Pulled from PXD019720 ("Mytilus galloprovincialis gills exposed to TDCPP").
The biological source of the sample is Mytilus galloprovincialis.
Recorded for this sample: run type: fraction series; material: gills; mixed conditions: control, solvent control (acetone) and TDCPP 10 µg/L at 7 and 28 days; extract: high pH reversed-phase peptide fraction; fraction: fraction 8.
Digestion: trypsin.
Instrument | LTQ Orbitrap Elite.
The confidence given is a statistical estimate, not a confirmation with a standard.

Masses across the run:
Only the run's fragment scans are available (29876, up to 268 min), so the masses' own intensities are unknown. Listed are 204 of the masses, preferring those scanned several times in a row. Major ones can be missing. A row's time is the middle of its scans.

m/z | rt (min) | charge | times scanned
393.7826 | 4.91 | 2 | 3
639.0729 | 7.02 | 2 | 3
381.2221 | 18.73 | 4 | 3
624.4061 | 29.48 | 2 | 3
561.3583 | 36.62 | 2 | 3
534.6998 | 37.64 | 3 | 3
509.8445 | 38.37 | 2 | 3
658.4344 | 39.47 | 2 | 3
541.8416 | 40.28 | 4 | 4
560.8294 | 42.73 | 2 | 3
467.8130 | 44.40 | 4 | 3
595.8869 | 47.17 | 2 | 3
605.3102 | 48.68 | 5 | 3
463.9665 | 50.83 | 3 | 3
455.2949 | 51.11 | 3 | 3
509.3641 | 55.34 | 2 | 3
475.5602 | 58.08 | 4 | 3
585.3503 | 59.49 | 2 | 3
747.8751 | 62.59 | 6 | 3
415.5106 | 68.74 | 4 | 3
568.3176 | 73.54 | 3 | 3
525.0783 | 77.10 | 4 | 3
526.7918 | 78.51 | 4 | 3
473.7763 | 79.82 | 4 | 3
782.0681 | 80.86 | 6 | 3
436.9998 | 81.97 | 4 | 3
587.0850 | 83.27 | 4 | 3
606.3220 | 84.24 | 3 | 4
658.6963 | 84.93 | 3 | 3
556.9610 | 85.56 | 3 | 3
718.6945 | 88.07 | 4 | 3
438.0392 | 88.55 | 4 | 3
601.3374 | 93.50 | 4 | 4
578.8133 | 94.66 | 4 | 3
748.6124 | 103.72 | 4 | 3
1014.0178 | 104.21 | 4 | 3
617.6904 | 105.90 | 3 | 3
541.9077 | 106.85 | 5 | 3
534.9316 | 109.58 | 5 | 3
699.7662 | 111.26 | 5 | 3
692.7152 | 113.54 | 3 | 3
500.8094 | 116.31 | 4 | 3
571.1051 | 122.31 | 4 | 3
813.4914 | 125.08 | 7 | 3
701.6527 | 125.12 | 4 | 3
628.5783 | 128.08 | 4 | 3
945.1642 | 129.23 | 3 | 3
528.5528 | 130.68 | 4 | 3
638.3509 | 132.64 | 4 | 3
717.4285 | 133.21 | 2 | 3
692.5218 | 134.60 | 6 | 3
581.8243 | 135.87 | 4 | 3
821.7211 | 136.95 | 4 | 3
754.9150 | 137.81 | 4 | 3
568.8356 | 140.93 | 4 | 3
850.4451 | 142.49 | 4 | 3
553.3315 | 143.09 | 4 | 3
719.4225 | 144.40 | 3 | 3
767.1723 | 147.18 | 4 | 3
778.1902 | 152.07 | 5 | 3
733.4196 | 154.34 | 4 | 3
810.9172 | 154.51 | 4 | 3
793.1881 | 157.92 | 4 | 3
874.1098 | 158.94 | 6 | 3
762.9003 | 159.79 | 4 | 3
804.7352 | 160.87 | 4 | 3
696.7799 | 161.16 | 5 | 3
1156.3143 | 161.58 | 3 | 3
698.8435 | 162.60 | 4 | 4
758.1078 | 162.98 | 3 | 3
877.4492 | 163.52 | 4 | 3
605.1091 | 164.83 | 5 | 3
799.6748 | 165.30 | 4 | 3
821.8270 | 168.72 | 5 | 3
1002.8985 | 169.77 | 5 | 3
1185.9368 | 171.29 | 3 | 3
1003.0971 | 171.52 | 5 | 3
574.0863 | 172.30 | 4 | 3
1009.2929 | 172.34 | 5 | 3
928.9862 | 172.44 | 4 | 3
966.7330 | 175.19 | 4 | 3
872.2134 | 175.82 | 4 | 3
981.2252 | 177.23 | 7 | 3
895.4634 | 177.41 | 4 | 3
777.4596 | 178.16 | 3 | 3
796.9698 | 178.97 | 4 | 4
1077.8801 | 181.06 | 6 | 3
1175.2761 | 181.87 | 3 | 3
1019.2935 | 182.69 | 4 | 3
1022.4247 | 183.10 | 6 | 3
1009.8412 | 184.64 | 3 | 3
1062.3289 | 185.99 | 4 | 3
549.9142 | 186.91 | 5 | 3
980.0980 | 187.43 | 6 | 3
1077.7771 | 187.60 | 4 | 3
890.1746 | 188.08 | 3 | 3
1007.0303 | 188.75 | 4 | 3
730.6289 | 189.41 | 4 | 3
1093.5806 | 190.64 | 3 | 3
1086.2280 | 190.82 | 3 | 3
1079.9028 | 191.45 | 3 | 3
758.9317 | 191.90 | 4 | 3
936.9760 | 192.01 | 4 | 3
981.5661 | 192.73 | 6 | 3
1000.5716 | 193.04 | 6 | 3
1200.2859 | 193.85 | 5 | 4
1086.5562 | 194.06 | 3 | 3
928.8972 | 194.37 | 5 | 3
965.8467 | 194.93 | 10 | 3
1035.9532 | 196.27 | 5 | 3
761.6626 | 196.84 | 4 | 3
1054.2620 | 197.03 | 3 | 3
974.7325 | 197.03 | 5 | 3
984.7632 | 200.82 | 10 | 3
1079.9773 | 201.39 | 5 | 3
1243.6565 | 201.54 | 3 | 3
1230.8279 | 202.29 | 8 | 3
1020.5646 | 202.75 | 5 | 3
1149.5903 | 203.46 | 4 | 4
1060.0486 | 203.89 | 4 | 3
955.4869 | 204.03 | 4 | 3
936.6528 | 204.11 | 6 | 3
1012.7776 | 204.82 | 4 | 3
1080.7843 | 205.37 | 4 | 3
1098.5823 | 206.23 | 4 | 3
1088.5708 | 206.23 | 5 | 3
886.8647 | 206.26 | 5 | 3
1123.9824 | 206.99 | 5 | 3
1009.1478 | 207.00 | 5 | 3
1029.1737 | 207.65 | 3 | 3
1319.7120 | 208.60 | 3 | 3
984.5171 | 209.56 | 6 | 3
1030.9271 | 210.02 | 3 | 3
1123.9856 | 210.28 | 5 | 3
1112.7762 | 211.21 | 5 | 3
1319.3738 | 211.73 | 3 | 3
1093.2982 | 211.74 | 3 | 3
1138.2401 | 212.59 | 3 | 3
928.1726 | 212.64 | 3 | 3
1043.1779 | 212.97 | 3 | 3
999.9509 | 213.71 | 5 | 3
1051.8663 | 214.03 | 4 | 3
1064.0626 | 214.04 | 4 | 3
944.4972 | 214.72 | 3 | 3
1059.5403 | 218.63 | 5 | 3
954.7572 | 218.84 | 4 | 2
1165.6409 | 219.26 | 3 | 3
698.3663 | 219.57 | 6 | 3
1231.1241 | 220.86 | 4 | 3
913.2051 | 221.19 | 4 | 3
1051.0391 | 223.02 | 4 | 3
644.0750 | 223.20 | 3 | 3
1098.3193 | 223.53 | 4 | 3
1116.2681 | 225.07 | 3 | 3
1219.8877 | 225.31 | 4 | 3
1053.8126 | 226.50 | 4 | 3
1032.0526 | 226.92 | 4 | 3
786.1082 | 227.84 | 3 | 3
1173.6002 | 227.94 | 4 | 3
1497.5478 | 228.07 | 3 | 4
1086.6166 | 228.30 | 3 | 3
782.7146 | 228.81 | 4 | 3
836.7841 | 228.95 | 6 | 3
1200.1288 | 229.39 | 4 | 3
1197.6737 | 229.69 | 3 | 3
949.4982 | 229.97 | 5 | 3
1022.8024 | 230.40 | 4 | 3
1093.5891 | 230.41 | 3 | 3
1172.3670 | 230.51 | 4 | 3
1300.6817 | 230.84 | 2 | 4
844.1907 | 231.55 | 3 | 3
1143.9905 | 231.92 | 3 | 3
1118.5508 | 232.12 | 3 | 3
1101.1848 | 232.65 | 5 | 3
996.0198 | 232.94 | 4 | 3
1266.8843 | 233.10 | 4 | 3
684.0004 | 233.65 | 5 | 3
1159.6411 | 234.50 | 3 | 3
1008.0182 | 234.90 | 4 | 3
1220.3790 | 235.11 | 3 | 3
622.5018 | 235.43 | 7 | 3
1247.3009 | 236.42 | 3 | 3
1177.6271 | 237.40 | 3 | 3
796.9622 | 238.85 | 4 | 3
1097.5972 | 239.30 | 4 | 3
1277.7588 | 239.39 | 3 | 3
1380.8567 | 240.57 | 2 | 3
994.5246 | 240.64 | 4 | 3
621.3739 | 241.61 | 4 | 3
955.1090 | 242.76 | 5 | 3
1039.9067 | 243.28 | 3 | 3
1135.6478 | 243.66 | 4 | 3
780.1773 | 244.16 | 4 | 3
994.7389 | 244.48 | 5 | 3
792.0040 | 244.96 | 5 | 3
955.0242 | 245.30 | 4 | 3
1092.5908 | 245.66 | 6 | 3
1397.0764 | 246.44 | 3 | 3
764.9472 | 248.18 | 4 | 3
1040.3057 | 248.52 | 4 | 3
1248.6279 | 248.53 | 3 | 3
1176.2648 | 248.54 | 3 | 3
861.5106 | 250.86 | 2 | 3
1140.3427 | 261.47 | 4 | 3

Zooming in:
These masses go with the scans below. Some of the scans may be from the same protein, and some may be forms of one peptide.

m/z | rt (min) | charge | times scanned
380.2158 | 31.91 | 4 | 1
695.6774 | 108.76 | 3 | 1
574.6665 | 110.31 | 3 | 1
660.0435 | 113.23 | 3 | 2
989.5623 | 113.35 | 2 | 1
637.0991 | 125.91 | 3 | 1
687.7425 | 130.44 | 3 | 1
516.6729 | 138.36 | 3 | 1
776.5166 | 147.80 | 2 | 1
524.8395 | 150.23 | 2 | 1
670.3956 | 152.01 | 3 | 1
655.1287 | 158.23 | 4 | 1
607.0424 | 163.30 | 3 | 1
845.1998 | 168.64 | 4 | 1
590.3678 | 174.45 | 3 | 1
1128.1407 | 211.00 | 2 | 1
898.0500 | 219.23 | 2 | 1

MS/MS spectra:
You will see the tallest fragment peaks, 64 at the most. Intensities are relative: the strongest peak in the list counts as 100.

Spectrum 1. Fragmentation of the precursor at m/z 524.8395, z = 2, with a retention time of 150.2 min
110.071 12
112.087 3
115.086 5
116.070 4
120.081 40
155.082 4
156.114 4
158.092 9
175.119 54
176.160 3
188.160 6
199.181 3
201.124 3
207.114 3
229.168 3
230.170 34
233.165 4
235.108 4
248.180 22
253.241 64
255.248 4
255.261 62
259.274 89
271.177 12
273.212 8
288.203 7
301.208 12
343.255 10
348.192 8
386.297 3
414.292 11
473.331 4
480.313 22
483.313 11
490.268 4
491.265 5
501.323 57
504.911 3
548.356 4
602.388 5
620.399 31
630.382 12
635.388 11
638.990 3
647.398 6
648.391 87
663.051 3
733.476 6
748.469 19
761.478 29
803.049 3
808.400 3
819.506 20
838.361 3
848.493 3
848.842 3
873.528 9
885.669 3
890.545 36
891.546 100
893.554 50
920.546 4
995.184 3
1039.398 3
Top hit: (+229.16)-ALSFILR, probability 0.35; else (+229.16)-AISFLLR, probability 0.30; else (+229.16)-ALSFLLR, probability 0.30
Mass alone cannot separate the I and L versions.
Protein: 2'-phosphotransferase (MGAL_10B027721, A0A8B6EGW8)
Fragment annotation (first sequence):
- imm R-NH3, 112.087
- imm F, 120.081
- y1-NH3, 158.092
- y1, 175.119
- intact tag, 230.170
- y2-NH3, 271.177
- a1, 273.212
- y2, 288.203
- b1, 301.208
- internal LSF, 348.192
- a2, 386.297
- b2, 414.292
- a3, 473.331
- b3-H2O, 483.313
- b3, 501.323
- y4, 548.356
- a4, 620.399
- b4-H2O, 630.382
- y5, 635.388
- b4, 648.391
- a5, 733.476
- y6, 748.469
- b5, 761.478

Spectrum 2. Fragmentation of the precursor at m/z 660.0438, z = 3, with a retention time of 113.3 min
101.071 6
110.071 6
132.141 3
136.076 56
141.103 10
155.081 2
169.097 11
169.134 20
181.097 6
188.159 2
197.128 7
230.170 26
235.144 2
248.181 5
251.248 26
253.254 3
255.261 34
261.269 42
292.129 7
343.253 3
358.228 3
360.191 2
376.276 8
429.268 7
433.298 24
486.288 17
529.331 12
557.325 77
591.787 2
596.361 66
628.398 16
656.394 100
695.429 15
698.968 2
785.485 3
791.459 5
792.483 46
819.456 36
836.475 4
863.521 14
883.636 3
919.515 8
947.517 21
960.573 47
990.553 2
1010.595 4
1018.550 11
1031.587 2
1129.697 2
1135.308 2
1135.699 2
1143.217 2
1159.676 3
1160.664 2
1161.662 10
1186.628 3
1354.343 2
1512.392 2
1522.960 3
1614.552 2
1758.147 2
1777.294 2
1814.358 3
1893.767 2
Top hit: (+229.16)-GAAGAVYQAPAPVYGK(+229.16), probability 0.99
Protein: Collagen, type IV, alpha (MGAL_10B056450, A0A8B6EZ83)
Fragment annotation:
- imm Q, 101.071
- imm Y, 136.076
- internal AP-CO, 141.103
- internal AP, 169.097
- internal PV-CO, 169.134
- internal PV, 197.128
- intact tag, 230.170
- internal YQ, 292.129
- b2, 358.228
- internal PVY, 360.191
- y1, 376.276
- b3, 429.268
- y2, 433.298
- b4, 486.288
- a5, 529.331
- b5, 557.325
- y3, 596.361
- a6, 628.398
- b6, 656.394
- y4, 695.429
- a7, 791.459
- y5, 792.483
- b7, 819.456
- y6, 863.521
- a8, 919.515
- b8, 947.517
- y7, 960.573
- a9, 990.553
- b9, 1018.550
- y9, 1159.676

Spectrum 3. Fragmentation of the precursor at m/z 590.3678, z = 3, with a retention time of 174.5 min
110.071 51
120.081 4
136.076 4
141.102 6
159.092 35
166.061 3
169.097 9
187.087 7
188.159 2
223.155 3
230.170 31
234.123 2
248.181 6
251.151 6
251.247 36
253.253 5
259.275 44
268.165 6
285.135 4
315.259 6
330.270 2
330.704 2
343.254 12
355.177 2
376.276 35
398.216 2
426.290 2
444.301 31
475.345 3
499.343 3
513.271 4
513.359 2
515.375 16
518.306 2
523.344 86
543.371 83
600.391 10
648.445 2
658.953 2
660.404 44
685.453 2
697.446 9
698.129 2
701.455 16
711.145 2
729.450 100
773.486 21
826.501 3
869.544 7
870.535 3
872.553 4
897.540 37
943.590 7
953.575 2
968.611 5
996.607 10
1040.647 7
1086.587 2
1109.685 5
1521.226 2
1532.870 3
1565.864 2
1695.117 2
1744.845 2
Top hit: (+229.16)-LTVWPAVLHFK(+229.16), probability 0.75
Fragment annotation:
- imm H, 110.071
- imm F, 120.081
- internal PA-CO, 141.102
- imm W, 159.092
- internal PA, 169.097
- internal LH-CO, 223.155
- intact tag, 230.170
- internal LH, 251.151
- internal PAV, 268.165
- internal HF, 285.135
- a1, 315.259
- y3++, 330.704
- b1, 343.254
- internal WPA, 355.177
- y1, 376.276
- internal LHF, 398.216
- b2-H2O, 426.290
- b2, 444.301
- a3, 515.375
- internal PAVLH, 518.306
- y2, 523.344
- b3, 543.371
- y3, 660.404
- a4, 701.455
- b4, 729.450
- y4, 773.486
- b5, 826.501
- a6, 869.544
- y5, 872.553
- b6, 897.540
- y6, 943.590
- a7, 968.611
- b7, 996.607
- y7, 1040.647
- b8, 1109.685

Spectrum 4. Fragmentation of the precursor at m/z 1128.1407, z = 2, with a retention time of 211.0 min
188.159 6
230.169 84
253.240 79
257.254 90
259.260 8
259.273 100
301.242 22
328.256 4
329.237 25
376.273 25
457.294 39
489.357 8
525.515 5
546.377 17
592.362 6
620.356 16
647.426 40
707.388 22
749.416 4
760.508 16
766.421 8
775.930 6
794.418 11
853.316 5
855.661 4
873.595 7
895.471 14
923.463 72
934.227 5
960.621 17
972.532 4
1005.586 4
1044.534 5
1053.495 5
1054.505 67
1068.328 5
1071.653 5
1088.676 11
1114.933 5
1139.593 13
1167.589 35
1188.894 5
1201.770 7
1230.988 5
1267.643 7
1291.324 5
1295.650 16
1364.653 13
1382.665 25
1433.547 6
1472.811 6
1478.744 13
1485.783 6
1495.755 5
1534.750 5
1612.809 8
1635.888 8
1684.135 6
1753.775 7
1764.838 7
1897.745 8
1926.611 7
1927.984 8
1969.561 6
Top hit: (+229.16)-VQYSSEMLQSLITGIK(+229.16), probability 0.99
Protein: Aminopeptidase (MGAL_10B019629, A0A8B6D196)
Fragment annotation:
- intact tag, 230.169
- a1, 301.242
- b1, 329.237
- y1, 376.273
- b2, 457.294
- y2, 489.357
- y3, 546.377
- a3, 592.362
- b3, 620.356
- y4, 647.426
- b4, 707.388
- y5, 760.508
- y12-NH3++, 766.421
- b5, 794.418
- y6, 873.595
- a6, 895.471
- b6, 923.463
- y7, 960.621
- b7, 1054.505
- y8-NH3, 1071.653
- y8, 1088.676
- a8, 1139.593
- b8, 1167.589
- y9, 1201.770
- a9, 1267.643
- b9, 1295.650
- b10-H2O, 1364.653
- b10, 1382.665
- b11-NH3, 1478.744
- b11, 1495.755

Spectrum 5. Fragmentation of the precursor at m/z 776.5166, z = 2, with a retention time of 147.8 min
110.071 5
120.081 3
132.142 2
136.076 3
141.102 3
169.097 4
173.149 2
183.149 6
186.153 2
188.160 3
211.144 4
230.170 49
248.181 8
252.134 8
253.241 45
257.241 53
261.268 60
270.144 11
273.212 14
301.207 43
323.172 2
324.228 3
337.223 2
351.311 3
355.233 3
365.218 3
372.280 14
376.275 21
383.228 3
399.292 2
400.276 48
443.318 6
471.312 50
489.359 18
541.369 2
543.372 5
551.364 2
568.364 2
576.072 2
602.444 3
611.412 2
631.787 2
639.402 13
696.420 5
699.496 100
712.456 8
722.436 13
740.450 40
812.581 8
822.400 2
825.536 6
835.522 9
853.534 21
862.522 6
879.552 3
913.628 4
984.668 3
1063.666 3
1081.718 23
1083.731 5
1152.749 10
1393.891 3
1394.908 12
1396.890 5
Top hit: (+229.16)-AVAPATIPILK(+229.16), probability 0.99
Protein: Mitochondria-eating protein C-terminal domain-containing protein (MGAL_10B048980, A0A8B6BW48)
Fragment annotation:
- internal AP-CO, 141.102
- internal AP, 169.097
- internal IP-CO, 183.149
- internal IP, 211.144
- intact tag, 230.170
- internal PAT-H2O, 252.134
- internal PAT, 270.144
- a1, 273.212
- b1, 301.207
- internal IPI, 324.228
- a2, 372.280
- y1, 376.275
- internal PATI, 383.228
- b2, 400.276
- a3, 443.318
- b3, 471.312
- y2, 489.359
- b4, 568.364
- y3, 602.444
- a5, 611.412
- b5, 639.402
- y4, 699.496
- a6, 712.456
- b6-H2O, 722.436
- b6, 740.450
- y5, 812.581
- a7, 825.536
- b7-H2O, 835.522
- b7, 853.534
- y6, 913.628
- y7, 984.668
- b9, 1063.666
- y8, 1081.718
- y9, 1152.749

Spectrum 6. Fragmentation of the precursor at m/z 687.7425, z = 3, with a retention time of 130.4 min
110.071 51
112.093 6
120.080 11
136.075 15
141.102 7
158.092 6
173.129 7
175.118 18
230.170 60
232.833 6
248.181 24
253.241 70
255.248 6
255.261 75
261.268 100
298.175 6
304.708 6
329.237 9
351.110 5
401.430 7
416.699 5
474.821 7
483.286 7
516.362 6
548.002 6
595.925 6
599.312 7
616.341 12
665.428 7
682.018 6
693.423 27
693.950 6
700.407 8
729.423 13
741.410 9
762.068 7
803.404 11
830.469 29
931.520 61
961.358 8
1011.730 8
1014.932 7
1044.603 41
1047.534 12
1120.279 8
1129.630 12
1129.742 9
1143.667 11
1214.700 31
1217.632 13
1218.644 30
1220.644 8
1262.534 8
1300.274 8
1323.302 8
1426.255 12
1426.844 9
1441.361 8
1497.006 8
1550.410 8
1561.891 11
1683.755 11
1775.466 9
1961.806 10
Top hit: (+229.16)-NRPIHAVITTILEQAR, probability 0.99
Protein: Mitochondria-eating protein C-terminal domain-containing protein (MGAL_10B048980, A0A8B6BW48)
Fragment annotation:
- imm H, 110.071
- y1-NH3, 158.092
- y1, 175.118
- intact tag, 230.170
- b2-NH3, 483.286
- y5-NH3, 599.312
- y5, 616.341
- b4-NH3, 693.423
- y6, 729.423
- y7, 830.469
- y8, 931.520
- y9, 1044.603
- y10, 1143.667
- y11, 1214.700
- y14, 1561.891

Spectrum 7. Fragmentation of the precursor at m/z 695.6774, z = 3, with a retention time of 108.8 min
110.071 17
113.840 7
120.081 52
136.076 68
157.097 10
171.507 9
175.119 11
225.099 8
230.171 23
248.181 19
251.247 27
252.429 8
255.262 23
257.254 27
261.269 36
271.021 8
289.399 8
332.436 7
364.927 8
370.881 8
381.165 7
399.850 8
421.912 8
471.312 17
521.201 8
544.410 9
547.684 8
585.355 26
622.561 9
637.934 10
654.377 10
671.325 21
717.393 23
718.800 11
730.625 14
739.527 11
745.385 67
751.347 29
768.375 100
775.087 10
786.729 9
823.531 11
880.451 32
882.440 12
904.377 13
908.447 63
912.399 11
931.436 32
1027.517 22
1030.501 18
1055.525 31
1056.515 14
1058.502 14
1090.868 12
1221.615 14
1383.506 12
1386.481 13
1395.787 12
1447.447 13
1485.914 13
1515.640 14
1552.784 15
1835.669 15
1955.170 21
Top hit: (+229.16)-QLGGC(+57.02)YFVYPSASHNR, probability 0.99
Protein: HD/PDEase domain-containing protein (MGAL_10B071636, A0A8B6D8M3)
Fragment annotation:
- imm H, 110.071
- imm F, 120.081
- imm Y, 136.076
- y1, 175.119
- internal SH, 225.099
- intact tag, 230.171
- b2, 471.312
- b4, 585.355
- y6, 671.325
- a5, 717.393
- b5, 745.385
- y7-NH3, 751.347
- y7, 768.375
- a6, 880.451
- b6, 908.447
- y8, 931.436
- a7, 1027.517
- y9, 1030.501
- b7, 1055.525

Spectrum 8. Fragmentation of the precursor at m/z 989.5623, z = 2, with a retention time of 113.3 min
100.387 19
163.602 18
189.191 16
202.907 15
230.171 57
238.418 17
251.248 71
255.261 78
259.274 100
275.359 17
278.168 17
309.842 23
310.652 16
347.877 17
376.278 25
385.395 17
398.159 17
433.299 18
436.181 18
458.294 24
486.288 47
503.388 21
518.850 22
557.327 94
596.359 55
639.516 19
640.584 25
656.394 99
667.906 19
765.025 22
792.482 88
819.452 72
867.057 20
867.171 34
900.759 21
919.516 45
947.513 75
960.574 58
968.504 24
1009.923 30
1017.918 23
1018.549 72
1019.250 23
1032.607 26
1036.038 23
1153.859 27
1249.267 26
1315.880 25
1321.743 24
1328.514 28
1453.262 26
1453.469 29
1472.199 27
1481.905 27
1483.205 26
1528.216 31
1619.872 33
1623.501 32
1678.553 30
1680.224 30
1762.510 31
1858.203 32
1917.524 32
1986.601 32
The same neutral mass as scan 2, at another charge and at about the same time. Recurring here: scan 2's b7, b8, b9, y1, y2, y3, y5 and y7.
Top hit: (+229.16)-GAAGAVYQAPAPVYGK(+229.16), probability 0.99
Protein: Collagen, type IV, alpha (MGAL_10B056450, A0A8B6EZ83)
Fragment annotation:
- intact tag, 230.171
- y1, 376.278
- y2, 433.299
- a4, 458.294
- b4, 486.288
- b5, 557.327
- y3, 596.359
- b6, 656.394
- y5, 792.482
- b7, 819.452
- a8, 919.516
- b8, 947.513
- y7, 960.574
- b9, 1018.549

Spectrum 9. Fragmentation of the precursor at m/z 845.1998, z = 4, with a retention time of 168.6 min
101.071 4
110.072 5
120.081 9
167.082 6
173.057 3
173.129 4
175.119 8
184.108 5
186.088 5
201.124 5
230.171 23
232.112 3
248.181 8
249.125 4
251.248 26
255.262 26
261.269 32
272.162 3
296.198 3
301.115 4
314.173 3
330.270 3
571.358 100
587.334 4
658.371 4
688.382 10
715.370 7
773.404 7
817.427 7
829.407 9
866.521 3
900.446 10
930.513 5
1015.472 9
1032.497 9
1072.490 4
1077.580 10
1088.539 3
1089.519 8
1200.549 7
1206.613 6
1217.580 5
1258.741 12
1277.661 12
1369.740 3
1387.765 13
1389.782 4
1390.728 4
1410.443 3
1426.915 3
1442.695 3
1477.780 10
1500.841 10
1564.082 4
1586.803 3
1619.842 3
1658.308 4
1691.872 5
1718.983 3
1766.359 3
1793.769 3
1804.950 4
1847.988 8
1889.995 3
Top hit: QMDK(+229.16)NADGQLSLAEFIEGAK(+229.16)SDPSIVR, probability 0.90
Protein: Neurocalcin delta (MGAL_10B003056, A0A8B6CWR8)
Fragment annotation:
- a1, 101.071
- imm F, 120.081
- internal DG, 173.057
- internal LS-CO, 173.129
- y1, 175.119
- internal NA, 186.088
- internal LS, 201.124
- intact tag, 230.171
- a2, 232.112
- internal SLA, 272.162
- internal NAD, 301.115
- internal LAE, 314.173
- y5, 571.358
- internal DK(+229.16)N, 587.334
- internal DK(+229.16)NA, 658.371
- b4-NH3, 715.370
- y7, 773.404
- b5-NH3, 829.407
- b6-NH3, 900.446
- b7-NH3, 1015.472
- b7, 1032.497
- b8-NH3, 1072.490
- b8, 1089.519
- b9-NH3, 1200.549
- b9, 1217.580
- y10, 1258.741
- y11-H2O, 1369.740
- y11, 1387.765
- y12, 1500.841
- y15, 1847.988

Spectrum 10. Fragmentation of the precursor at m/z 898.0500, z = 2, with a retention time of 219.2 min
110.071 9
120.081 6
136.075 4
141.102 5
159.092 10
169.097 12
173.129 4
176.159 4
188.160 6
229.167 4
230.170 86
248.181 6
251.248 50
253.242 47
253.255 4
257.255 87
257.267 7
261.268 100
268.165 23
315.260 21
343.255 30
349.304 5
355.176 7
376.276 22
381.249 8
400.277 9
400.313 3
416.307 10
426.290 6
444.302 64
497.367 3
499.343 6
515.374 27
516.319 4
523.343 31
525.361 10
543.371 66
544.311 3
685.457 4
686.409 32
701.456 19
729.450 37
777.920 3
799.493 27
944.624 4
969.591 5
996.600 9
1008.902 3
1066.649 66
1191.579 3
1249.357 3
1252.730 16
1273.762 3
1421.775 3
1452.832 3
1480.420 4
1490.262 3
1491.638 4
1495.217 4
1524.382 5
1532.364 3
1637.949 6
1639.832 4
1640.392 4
Top hit: (+229.16)-LTVWPAVLYFK(+229.16), probability 0.99
Protein: Mitochondria-eating protein C-terminal domain-containing protein (MGAL_10B048980, A0A8B6BW48)
Fragment annotation:
- imm F, 120.081
- imm Y, 136.075
- internal PA-CO, 141.102
- imm W, 159.092
- internal PA, 169.097
- intact tag, 230.170
- internal PAV, 268.165
- a1, 315.260
- b1, 343.255
- internal WPA, 355.176
- y1, 376.276
- internal PAVL, 381.249
- a2, 416.307
- b2-H2O, 426.290
- b2, 444.302
- a3, 515.374
- y2, 523.343
- b3-H2O, 525.361
- b3, 543.371
- internal PAVLY, 544.311
- y3, 686.409
- a4, 701.456
- b4, 729.450
- y4, 799.493
- y6, 969.591
- b7, 996.600
- y7, 1066.649
- y8, 1252.730

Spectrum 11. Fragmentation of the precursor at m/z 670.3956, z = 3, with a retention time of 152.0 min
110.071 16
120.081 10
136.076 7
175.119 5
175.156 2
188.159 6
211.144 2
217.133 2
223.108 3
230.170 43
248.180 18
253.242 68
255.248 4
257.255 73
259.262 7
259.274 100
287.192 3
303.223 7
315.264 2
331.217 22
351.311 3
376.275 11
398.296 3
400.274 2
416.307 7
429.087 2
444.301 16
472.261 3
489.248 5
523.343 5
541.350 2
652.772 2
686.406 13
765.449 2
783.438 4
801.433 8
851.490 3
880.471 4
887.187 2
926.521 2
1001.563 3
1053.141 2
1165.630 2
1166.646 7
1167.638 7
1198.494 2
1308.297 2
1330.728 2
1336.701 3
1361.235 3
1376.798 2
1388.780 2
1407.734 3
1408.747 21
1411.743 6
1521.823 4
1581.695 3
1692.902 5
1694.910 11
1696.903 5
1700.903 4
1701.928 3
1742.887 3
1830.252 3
Top hit: (+229.16)-TLPFYK(+229.16)DYFK(+229.16), probability 0.99
Protein: Aminopeptidase (MGAL_10B019629, A0A8B6D196)
Fragment annotation:
- imm F, 120.081
- imm Y, 136.076
- intact tag, 230.170
- a1, 303.223
- b1, 331.217
- y1, 376.275
- a2, 416.307
- b2, 444.301
- y2, 523.343
- b3, 541.350
- y3, 686.406
- y8++, 783.438
- y4, 801.433
- b5, 851.490

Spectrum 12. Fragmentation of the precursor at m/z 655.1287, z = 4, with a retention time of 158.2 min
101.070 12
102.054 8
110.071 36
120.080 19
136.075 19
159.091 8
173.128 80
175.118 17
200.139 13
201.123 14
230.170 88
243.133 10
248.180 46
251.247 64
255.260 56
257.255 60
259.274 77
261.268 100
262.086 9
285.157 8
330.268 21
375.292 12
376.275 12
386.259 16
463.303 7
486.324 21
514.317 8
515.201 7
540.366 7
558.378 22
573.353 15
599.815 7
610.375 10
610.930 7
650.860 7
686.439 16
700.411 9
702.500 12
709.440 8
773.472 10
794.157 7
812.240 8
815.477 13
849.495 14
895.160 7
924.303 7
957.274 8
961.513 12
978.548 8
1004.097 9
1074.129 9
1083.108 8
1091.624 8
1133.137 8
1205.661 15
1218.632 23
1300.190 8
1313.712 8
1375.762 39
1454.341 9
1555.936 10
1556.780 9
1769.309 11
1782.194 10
Top hit: TVK(+229.16)QSLENIGLNIEWMK(+229.16)R, probability 0.99
Protein: Aminopeptidase (MGAL_10B019629, A0A8B6D196)
Fragment annotation:
- imm Q, 101.070
- imm E, 102.054
- imm W, 159.091
- a2, 173.128
- y1, 175.118
- b2, 201.123
- intact tag, 230.170
- internal NIG, 285.157
- b3-H2O, 540.366
- b3, 558.378
- internal K(+229.16)QS, 573.353
- prec-NH3++++, 650.860
- b4, 686.439
- b5, 773.472
- y4, 849.495
- y5-NH3, 961.513
- y5, 978.548
- y6, 1091.624
- y7, 1205.661
- y9, 1375.762

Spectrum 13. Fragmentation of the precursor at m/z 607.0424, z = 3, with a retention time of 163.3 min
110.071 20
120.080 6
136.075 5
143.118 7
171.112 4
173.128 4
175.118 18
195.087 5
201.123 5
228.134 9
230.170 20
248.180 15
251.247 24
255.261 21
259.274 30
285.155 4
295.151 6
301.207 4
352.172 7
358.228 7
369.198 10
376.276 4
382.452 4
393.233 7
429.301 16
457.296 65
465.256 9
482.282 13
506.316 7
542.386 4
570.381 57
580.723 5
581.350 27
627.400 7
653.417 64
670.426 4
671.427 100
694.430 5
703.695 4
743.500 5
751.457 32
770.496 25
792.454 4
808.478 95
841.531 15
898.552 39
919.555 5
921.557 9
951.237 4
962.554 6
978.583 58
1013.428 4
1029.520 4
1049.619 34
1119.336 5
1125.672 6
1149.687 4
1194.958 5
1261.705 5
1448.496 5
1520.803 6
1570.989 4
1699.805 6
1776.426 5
Top hit: (+229.16)-AGVITVAGLGGIVLGHR, probability 0.99
Protein: MICOS complex subunit (MGAL_10B004737, A0A8B6DVZ6)
Fragment annotation:
- imm H, 110.071
- internal VA-CO, 143.118
- internal VA, 171.112
- internal TV-CO, 173.128
- y1, 175.118
- internal GH, 195.087
- internal TV, 201.123
- internal VAG, 228.134
- intact tag, 230.170
- internal GLGG, 285.155
- y2-NH3, 295.151
- b1, 301.207
- y3-NH3, 352.172
- b2, 358.228
- y3, 369.198
- a3, 429.301
- b3, 457.296
- y4-NH3, 465.256
- y4, 482.282
- a4, 542.386
- b4, 570.381
- y5, 581.350
- b5-H2O, 653.417
- b5, 671.427
- y6, 694.430
- y7, 751.457
- b6, 770.496
- y8, 808.478
- b7, 841.531
- b8, 898.552
- y9, 921.557
- y10, 978.583
- y11, 1049.619
- b11, 1125.672

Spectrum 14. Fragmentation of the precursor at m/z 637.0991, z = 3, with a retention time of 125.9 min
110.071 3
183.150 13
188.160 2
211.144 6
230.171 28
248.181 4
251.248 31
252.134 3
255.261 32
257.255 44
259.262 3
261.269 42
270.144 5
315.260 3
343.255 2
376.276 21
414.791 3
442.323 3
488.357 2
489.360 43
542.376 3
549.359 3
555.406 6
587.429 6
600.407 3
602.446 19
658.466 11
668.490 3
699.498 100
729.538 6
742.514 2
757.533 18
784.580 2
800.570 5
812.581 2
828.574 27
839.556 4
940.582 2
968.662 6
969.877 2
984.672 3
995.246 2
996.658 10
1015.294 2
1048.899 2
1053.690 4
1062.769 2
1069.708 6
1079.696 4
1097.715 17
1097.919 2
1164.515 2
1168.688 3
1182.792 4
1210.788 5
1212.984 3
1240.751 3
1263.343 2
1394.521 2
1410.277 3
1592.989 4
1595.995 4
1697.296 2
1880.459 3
Compared with scan 5, the neutral mass is about 357.26 Da heavier. The peaks in common include scan 5's y1, y2, y3, y4, y5 and y7. Shifted by that mass: that scan's b1 to 658.466 (b2 here), b2 to 757.533 (b3 here), b3 to 828.574 (b4 here), b5 to 996.658 (b6 here), b6 to 1097.715 (b7 here).
Top hit: (+229.16)-K(+229.16)AVAPATIPILK(+229.16), probability 0.99
Protein: Mitochondria-eating protein C-terminal domain-containing protein (MGAL_10B048980, A0A8B6BW48)
Fragment annotation:
- internal IP-CO, 183.150
- internal IP, 211.144
- intact tag, 230.171
- internal PAT-H2O, 252.134
- internal PAT, 270.144
- y1, 376.276
- b4++, 414.791
- y2, 489.360
- b7++, 549.359
- b1, 587.429
- y3, 602.446
- b2, 658.466
- y4, 699.498
- a3, 729.538
- b3, 757.533
- y5, 812.581
- b4, 828.574
- a6, 968.662
- y7, 984.672
- b6, 996.658
- a7, 1069.708
- b7-H2O, 1079.696
- b7, 1097.715
- a8, 1182.792
- b8, 1210.788

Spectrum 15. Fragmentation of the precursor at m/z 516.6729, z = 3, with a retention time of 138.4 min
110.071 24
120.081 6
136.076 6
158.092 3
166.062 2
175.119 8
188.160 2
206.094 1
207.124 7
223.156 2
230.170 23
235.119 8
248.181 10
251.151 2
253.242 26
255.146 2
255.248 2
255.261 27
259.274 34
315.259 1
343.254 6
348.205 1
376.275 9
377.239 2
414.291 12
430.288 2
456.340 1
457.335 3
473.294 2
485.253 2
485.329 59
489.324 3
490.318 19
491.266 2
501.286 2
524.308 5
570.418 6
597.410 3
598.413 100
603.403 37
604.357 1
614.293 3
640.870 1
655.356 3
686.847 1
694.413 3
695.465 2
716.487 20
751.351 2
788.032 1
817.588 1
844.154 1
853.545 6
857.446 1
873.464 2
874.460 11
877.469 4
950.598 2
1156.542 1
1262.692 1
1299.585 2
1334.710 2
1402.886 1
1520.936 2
Top hit: (+229.16)-LAALPHLLNK(+229.16), probability 0.99
Protein: Uncharacterized protein (MGAL_10B088631, A0A8B6DYA7)
Fragment annotation:
- imm H, 110.071
- internal PH-CO, 207.124
- internal HL-CO, 223.156
- intact tag, 230.170
- internal PH, 235.119
- internal HL, 251.151
- a1, 315.259
- b1, 343.254
- internal LPH, 348.205
- y1, 376.275
- b2, 414.291
- a3, 457.335
- y2-NH3, 473.294
- b3, 485.329
- y2, 490.318
- a4, 570.418
- b4, 598.413
- y3, 603.403
- b5, 695.465
- y4, 716.487
- y5, 853.545
- y6, 950.598

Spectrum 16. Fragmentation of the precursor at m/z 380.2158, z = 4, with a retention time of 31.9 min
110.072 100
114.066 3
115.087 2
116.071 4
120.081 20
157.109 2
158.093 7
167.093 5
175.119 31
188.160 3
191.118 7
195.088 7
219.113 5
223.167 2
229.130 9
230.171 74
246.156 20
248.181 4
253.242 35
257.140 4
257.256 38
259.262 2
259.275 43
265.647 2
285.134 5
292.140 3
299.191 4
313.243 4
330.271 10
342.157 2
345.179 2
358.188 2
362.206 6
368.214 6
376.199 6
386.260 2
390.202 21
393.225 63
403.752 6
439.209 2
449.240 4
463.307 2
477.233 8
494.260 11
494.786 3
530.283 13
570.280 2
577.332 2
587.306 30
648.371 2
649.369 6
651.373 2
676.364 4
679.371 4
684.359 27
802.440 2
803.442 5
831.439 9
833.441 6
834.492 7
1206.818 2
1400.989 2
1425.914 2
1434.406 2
Top hit: (+229.16)-C(+57.02)SK(+229.16)PGHFAR, probability 0.99
Protein: Cellular nucleic acid-binding protein (MGAL_10B003447, A0A8B6EM47)
Fragment annotation:
- imm H, 110.072
- imm F, 120.081
- y1-H2O, 157.109
- y1-NH3, 158.093
- internal GH-CO, 167.093
- y1, 175.119
- internal FA-CO, 191.118
- internal GH, 195.088
- internal FA, 219.113
- y2-NH3, 229.130
- intact tag, 230.171
- y2, 246.156
- internal HF-CO, 257.140
- y4++, 265.647
- internal HF, 285.134
- internal PGH, 292.140
- internal GHF, 342.157
- a1, 362.206
- y3-NH3, 376.199
- b1, 390.202
- y3, 393.225
- internal PGHF, 439.209
- a2, 449.240
- b2, 477.233
- b5++, 494.786
- y4, 530.283
- y5-NH3, 570.280
- y5, 587.306
- y6, 684.359
- b3, 834.492

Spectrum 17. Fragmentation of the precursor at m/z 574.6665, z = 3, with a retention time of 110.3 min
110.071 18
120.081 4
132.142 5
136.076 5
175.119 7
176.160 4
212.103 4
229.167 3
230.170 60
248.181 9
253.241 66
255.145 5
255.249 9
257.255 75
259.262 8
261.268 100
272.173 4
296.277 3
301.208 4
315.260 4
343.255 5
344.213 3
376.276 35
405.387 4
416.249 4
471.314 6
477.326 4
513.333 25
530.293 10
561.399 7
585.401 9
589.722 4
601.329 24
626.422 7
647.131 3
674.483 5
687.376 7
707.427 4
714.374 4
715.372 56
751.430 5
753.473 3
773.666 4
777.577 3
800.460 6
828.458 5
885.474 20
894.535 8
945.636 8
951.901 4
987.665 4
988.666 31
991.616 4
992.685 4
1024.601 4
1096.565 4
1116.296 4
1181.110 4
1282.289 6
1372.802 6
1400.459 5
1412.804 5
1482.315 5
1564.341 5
Top hit: (+229.16)-WNANIGPNLHK(+229.16), probability 0.99
Protein: tRNA (Cytosine34-C5)-methyltransferase (MGAL_10B030789, A0A8B6GT13)
Fragment annotation:
- imm H, 110.071
- intact tag, 230.170
- y1, 376.276
- b1, 416.249
- y2, 513.333
- b2, 530.293
- b3, 601.329
- y3, 626.422
- a4, 687.376
- b4, 715.372
- a5, 800.460
- b5, 828.458
- b6, 885.474
- y6, 894.535
- b8, 1096.565

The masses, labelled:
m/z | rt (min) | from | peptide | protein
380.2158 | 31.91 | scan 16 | (+229.16)-C(+57.02)SK(+229.16)PGHFAR | Cellular nucleic acid-binding protein (A0A8B6EM47)
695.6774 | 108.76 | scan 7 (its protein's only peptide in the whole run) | (+229.16)-QLGGC(+57.02)YFVYPSASHNR | HD/PDEase domain-containing protein (A0A8B6D8M3) (rests on one peptide)
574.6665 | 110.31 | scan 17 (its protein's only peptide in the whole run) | (+229.16)-WNANIGPNLHK(+229.16) | tRNA (Cytosine34-C5)-methyltransferase (A0A8B6GT13) (rests on one peptide)
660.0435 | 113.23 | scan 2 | (+229.16)-GAAGAVYQAPAPVYGK(+229.16) | Collagen, type IV, alpha (A0A8B6EZ83)
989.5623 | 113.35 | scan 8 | (+229.16)-GAAGAVYQAPAPVYGK(+229.16) | Collagen, type IV, alpha (A0A8B6EZ83)
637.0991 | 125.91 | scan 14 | (+229.16)-K(+229.16)AVAPATIPILK(+229.16) | Mitochondria-eating protein C-terminal domain-containing protein (A0A8B6BW48)
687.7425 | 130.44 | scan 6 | (+229.16)-NRPIHAVITTILEQAR | Mitochondria-eating protein C-terminal domain-containing protein (A0A8B6BW48)
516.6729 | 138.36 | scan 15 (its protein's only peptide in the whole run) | (+229.16)-LAALPHLLNK(+229.16) | Uncharacterized protein (A0A8B6DYA7) (rests on one peptide)
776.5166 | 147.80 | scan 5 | (+229.16)-AVAPATIPILK(+229.16) | Mitochondria-eating protein C-terminal domain-containing protein (A0A8B6BW48)
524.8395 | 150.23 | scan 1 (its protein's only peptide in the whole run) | (+229.16)-ALSFILR (I or L uncertain) | 2'-phosphotransferase (A0A8B6EGW8) (rests on one peptide)
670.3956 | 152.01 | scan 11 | (+229.16)-TLPFYK(+229.16)DYFK(+229.16) | Aminopeptidase (A0A8B6D196)
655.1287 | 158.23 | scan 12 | TVK(+229.16)QSLENIGLNIEWMK(+229.16)R | Aminopeptidase (A0A8B6D196)
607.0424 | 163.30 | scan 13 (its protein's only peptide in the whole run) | (+229.16)-AGVITVAGLGGIVLGHR | MICOS complex subunit (A0A8B6DVZ6) (rests on one peptide)
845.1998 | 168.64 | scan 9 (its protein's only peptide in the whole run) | QMDK(+229.16)NADGQLSLAEFIEGAK(+229.16)SDPSIVR | Neurocalcin delta (A0A8B6CWR8) (rests on one peptide)
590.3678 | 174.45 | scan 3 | (+229.16)-LTVWPAVLHFK(+229.16) (uncertain) | -
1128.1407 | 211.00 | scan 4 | (+229.16)-VQYSSEMLQSLITGIK(+229.16) | Aminopeptidase (A0A8B6D196)
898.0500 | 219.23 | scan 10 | (+229.16)-LTVWPAVLYFK(+229.16) | Mitochondria-eating protein C-terminal domain-containing protein (A0A8B6BW48)

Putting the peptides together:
- Scans 4, 11 and 12: 3 peptides of Aminopeptidase (MGAL_10B019629, A0A8B6D196). These scans cover residues 315-324, 618-633 and 908-925 of its 939 residues.
- Scans 5, 6, 10 and 14: 4 peptides of Mitochondria-eating protein C-terminal domain-containing protein (MGAL_10B048980, A0A8B6BW48). These scans cover residues 243-258, 478-489 and 560-570 of its 583 residues.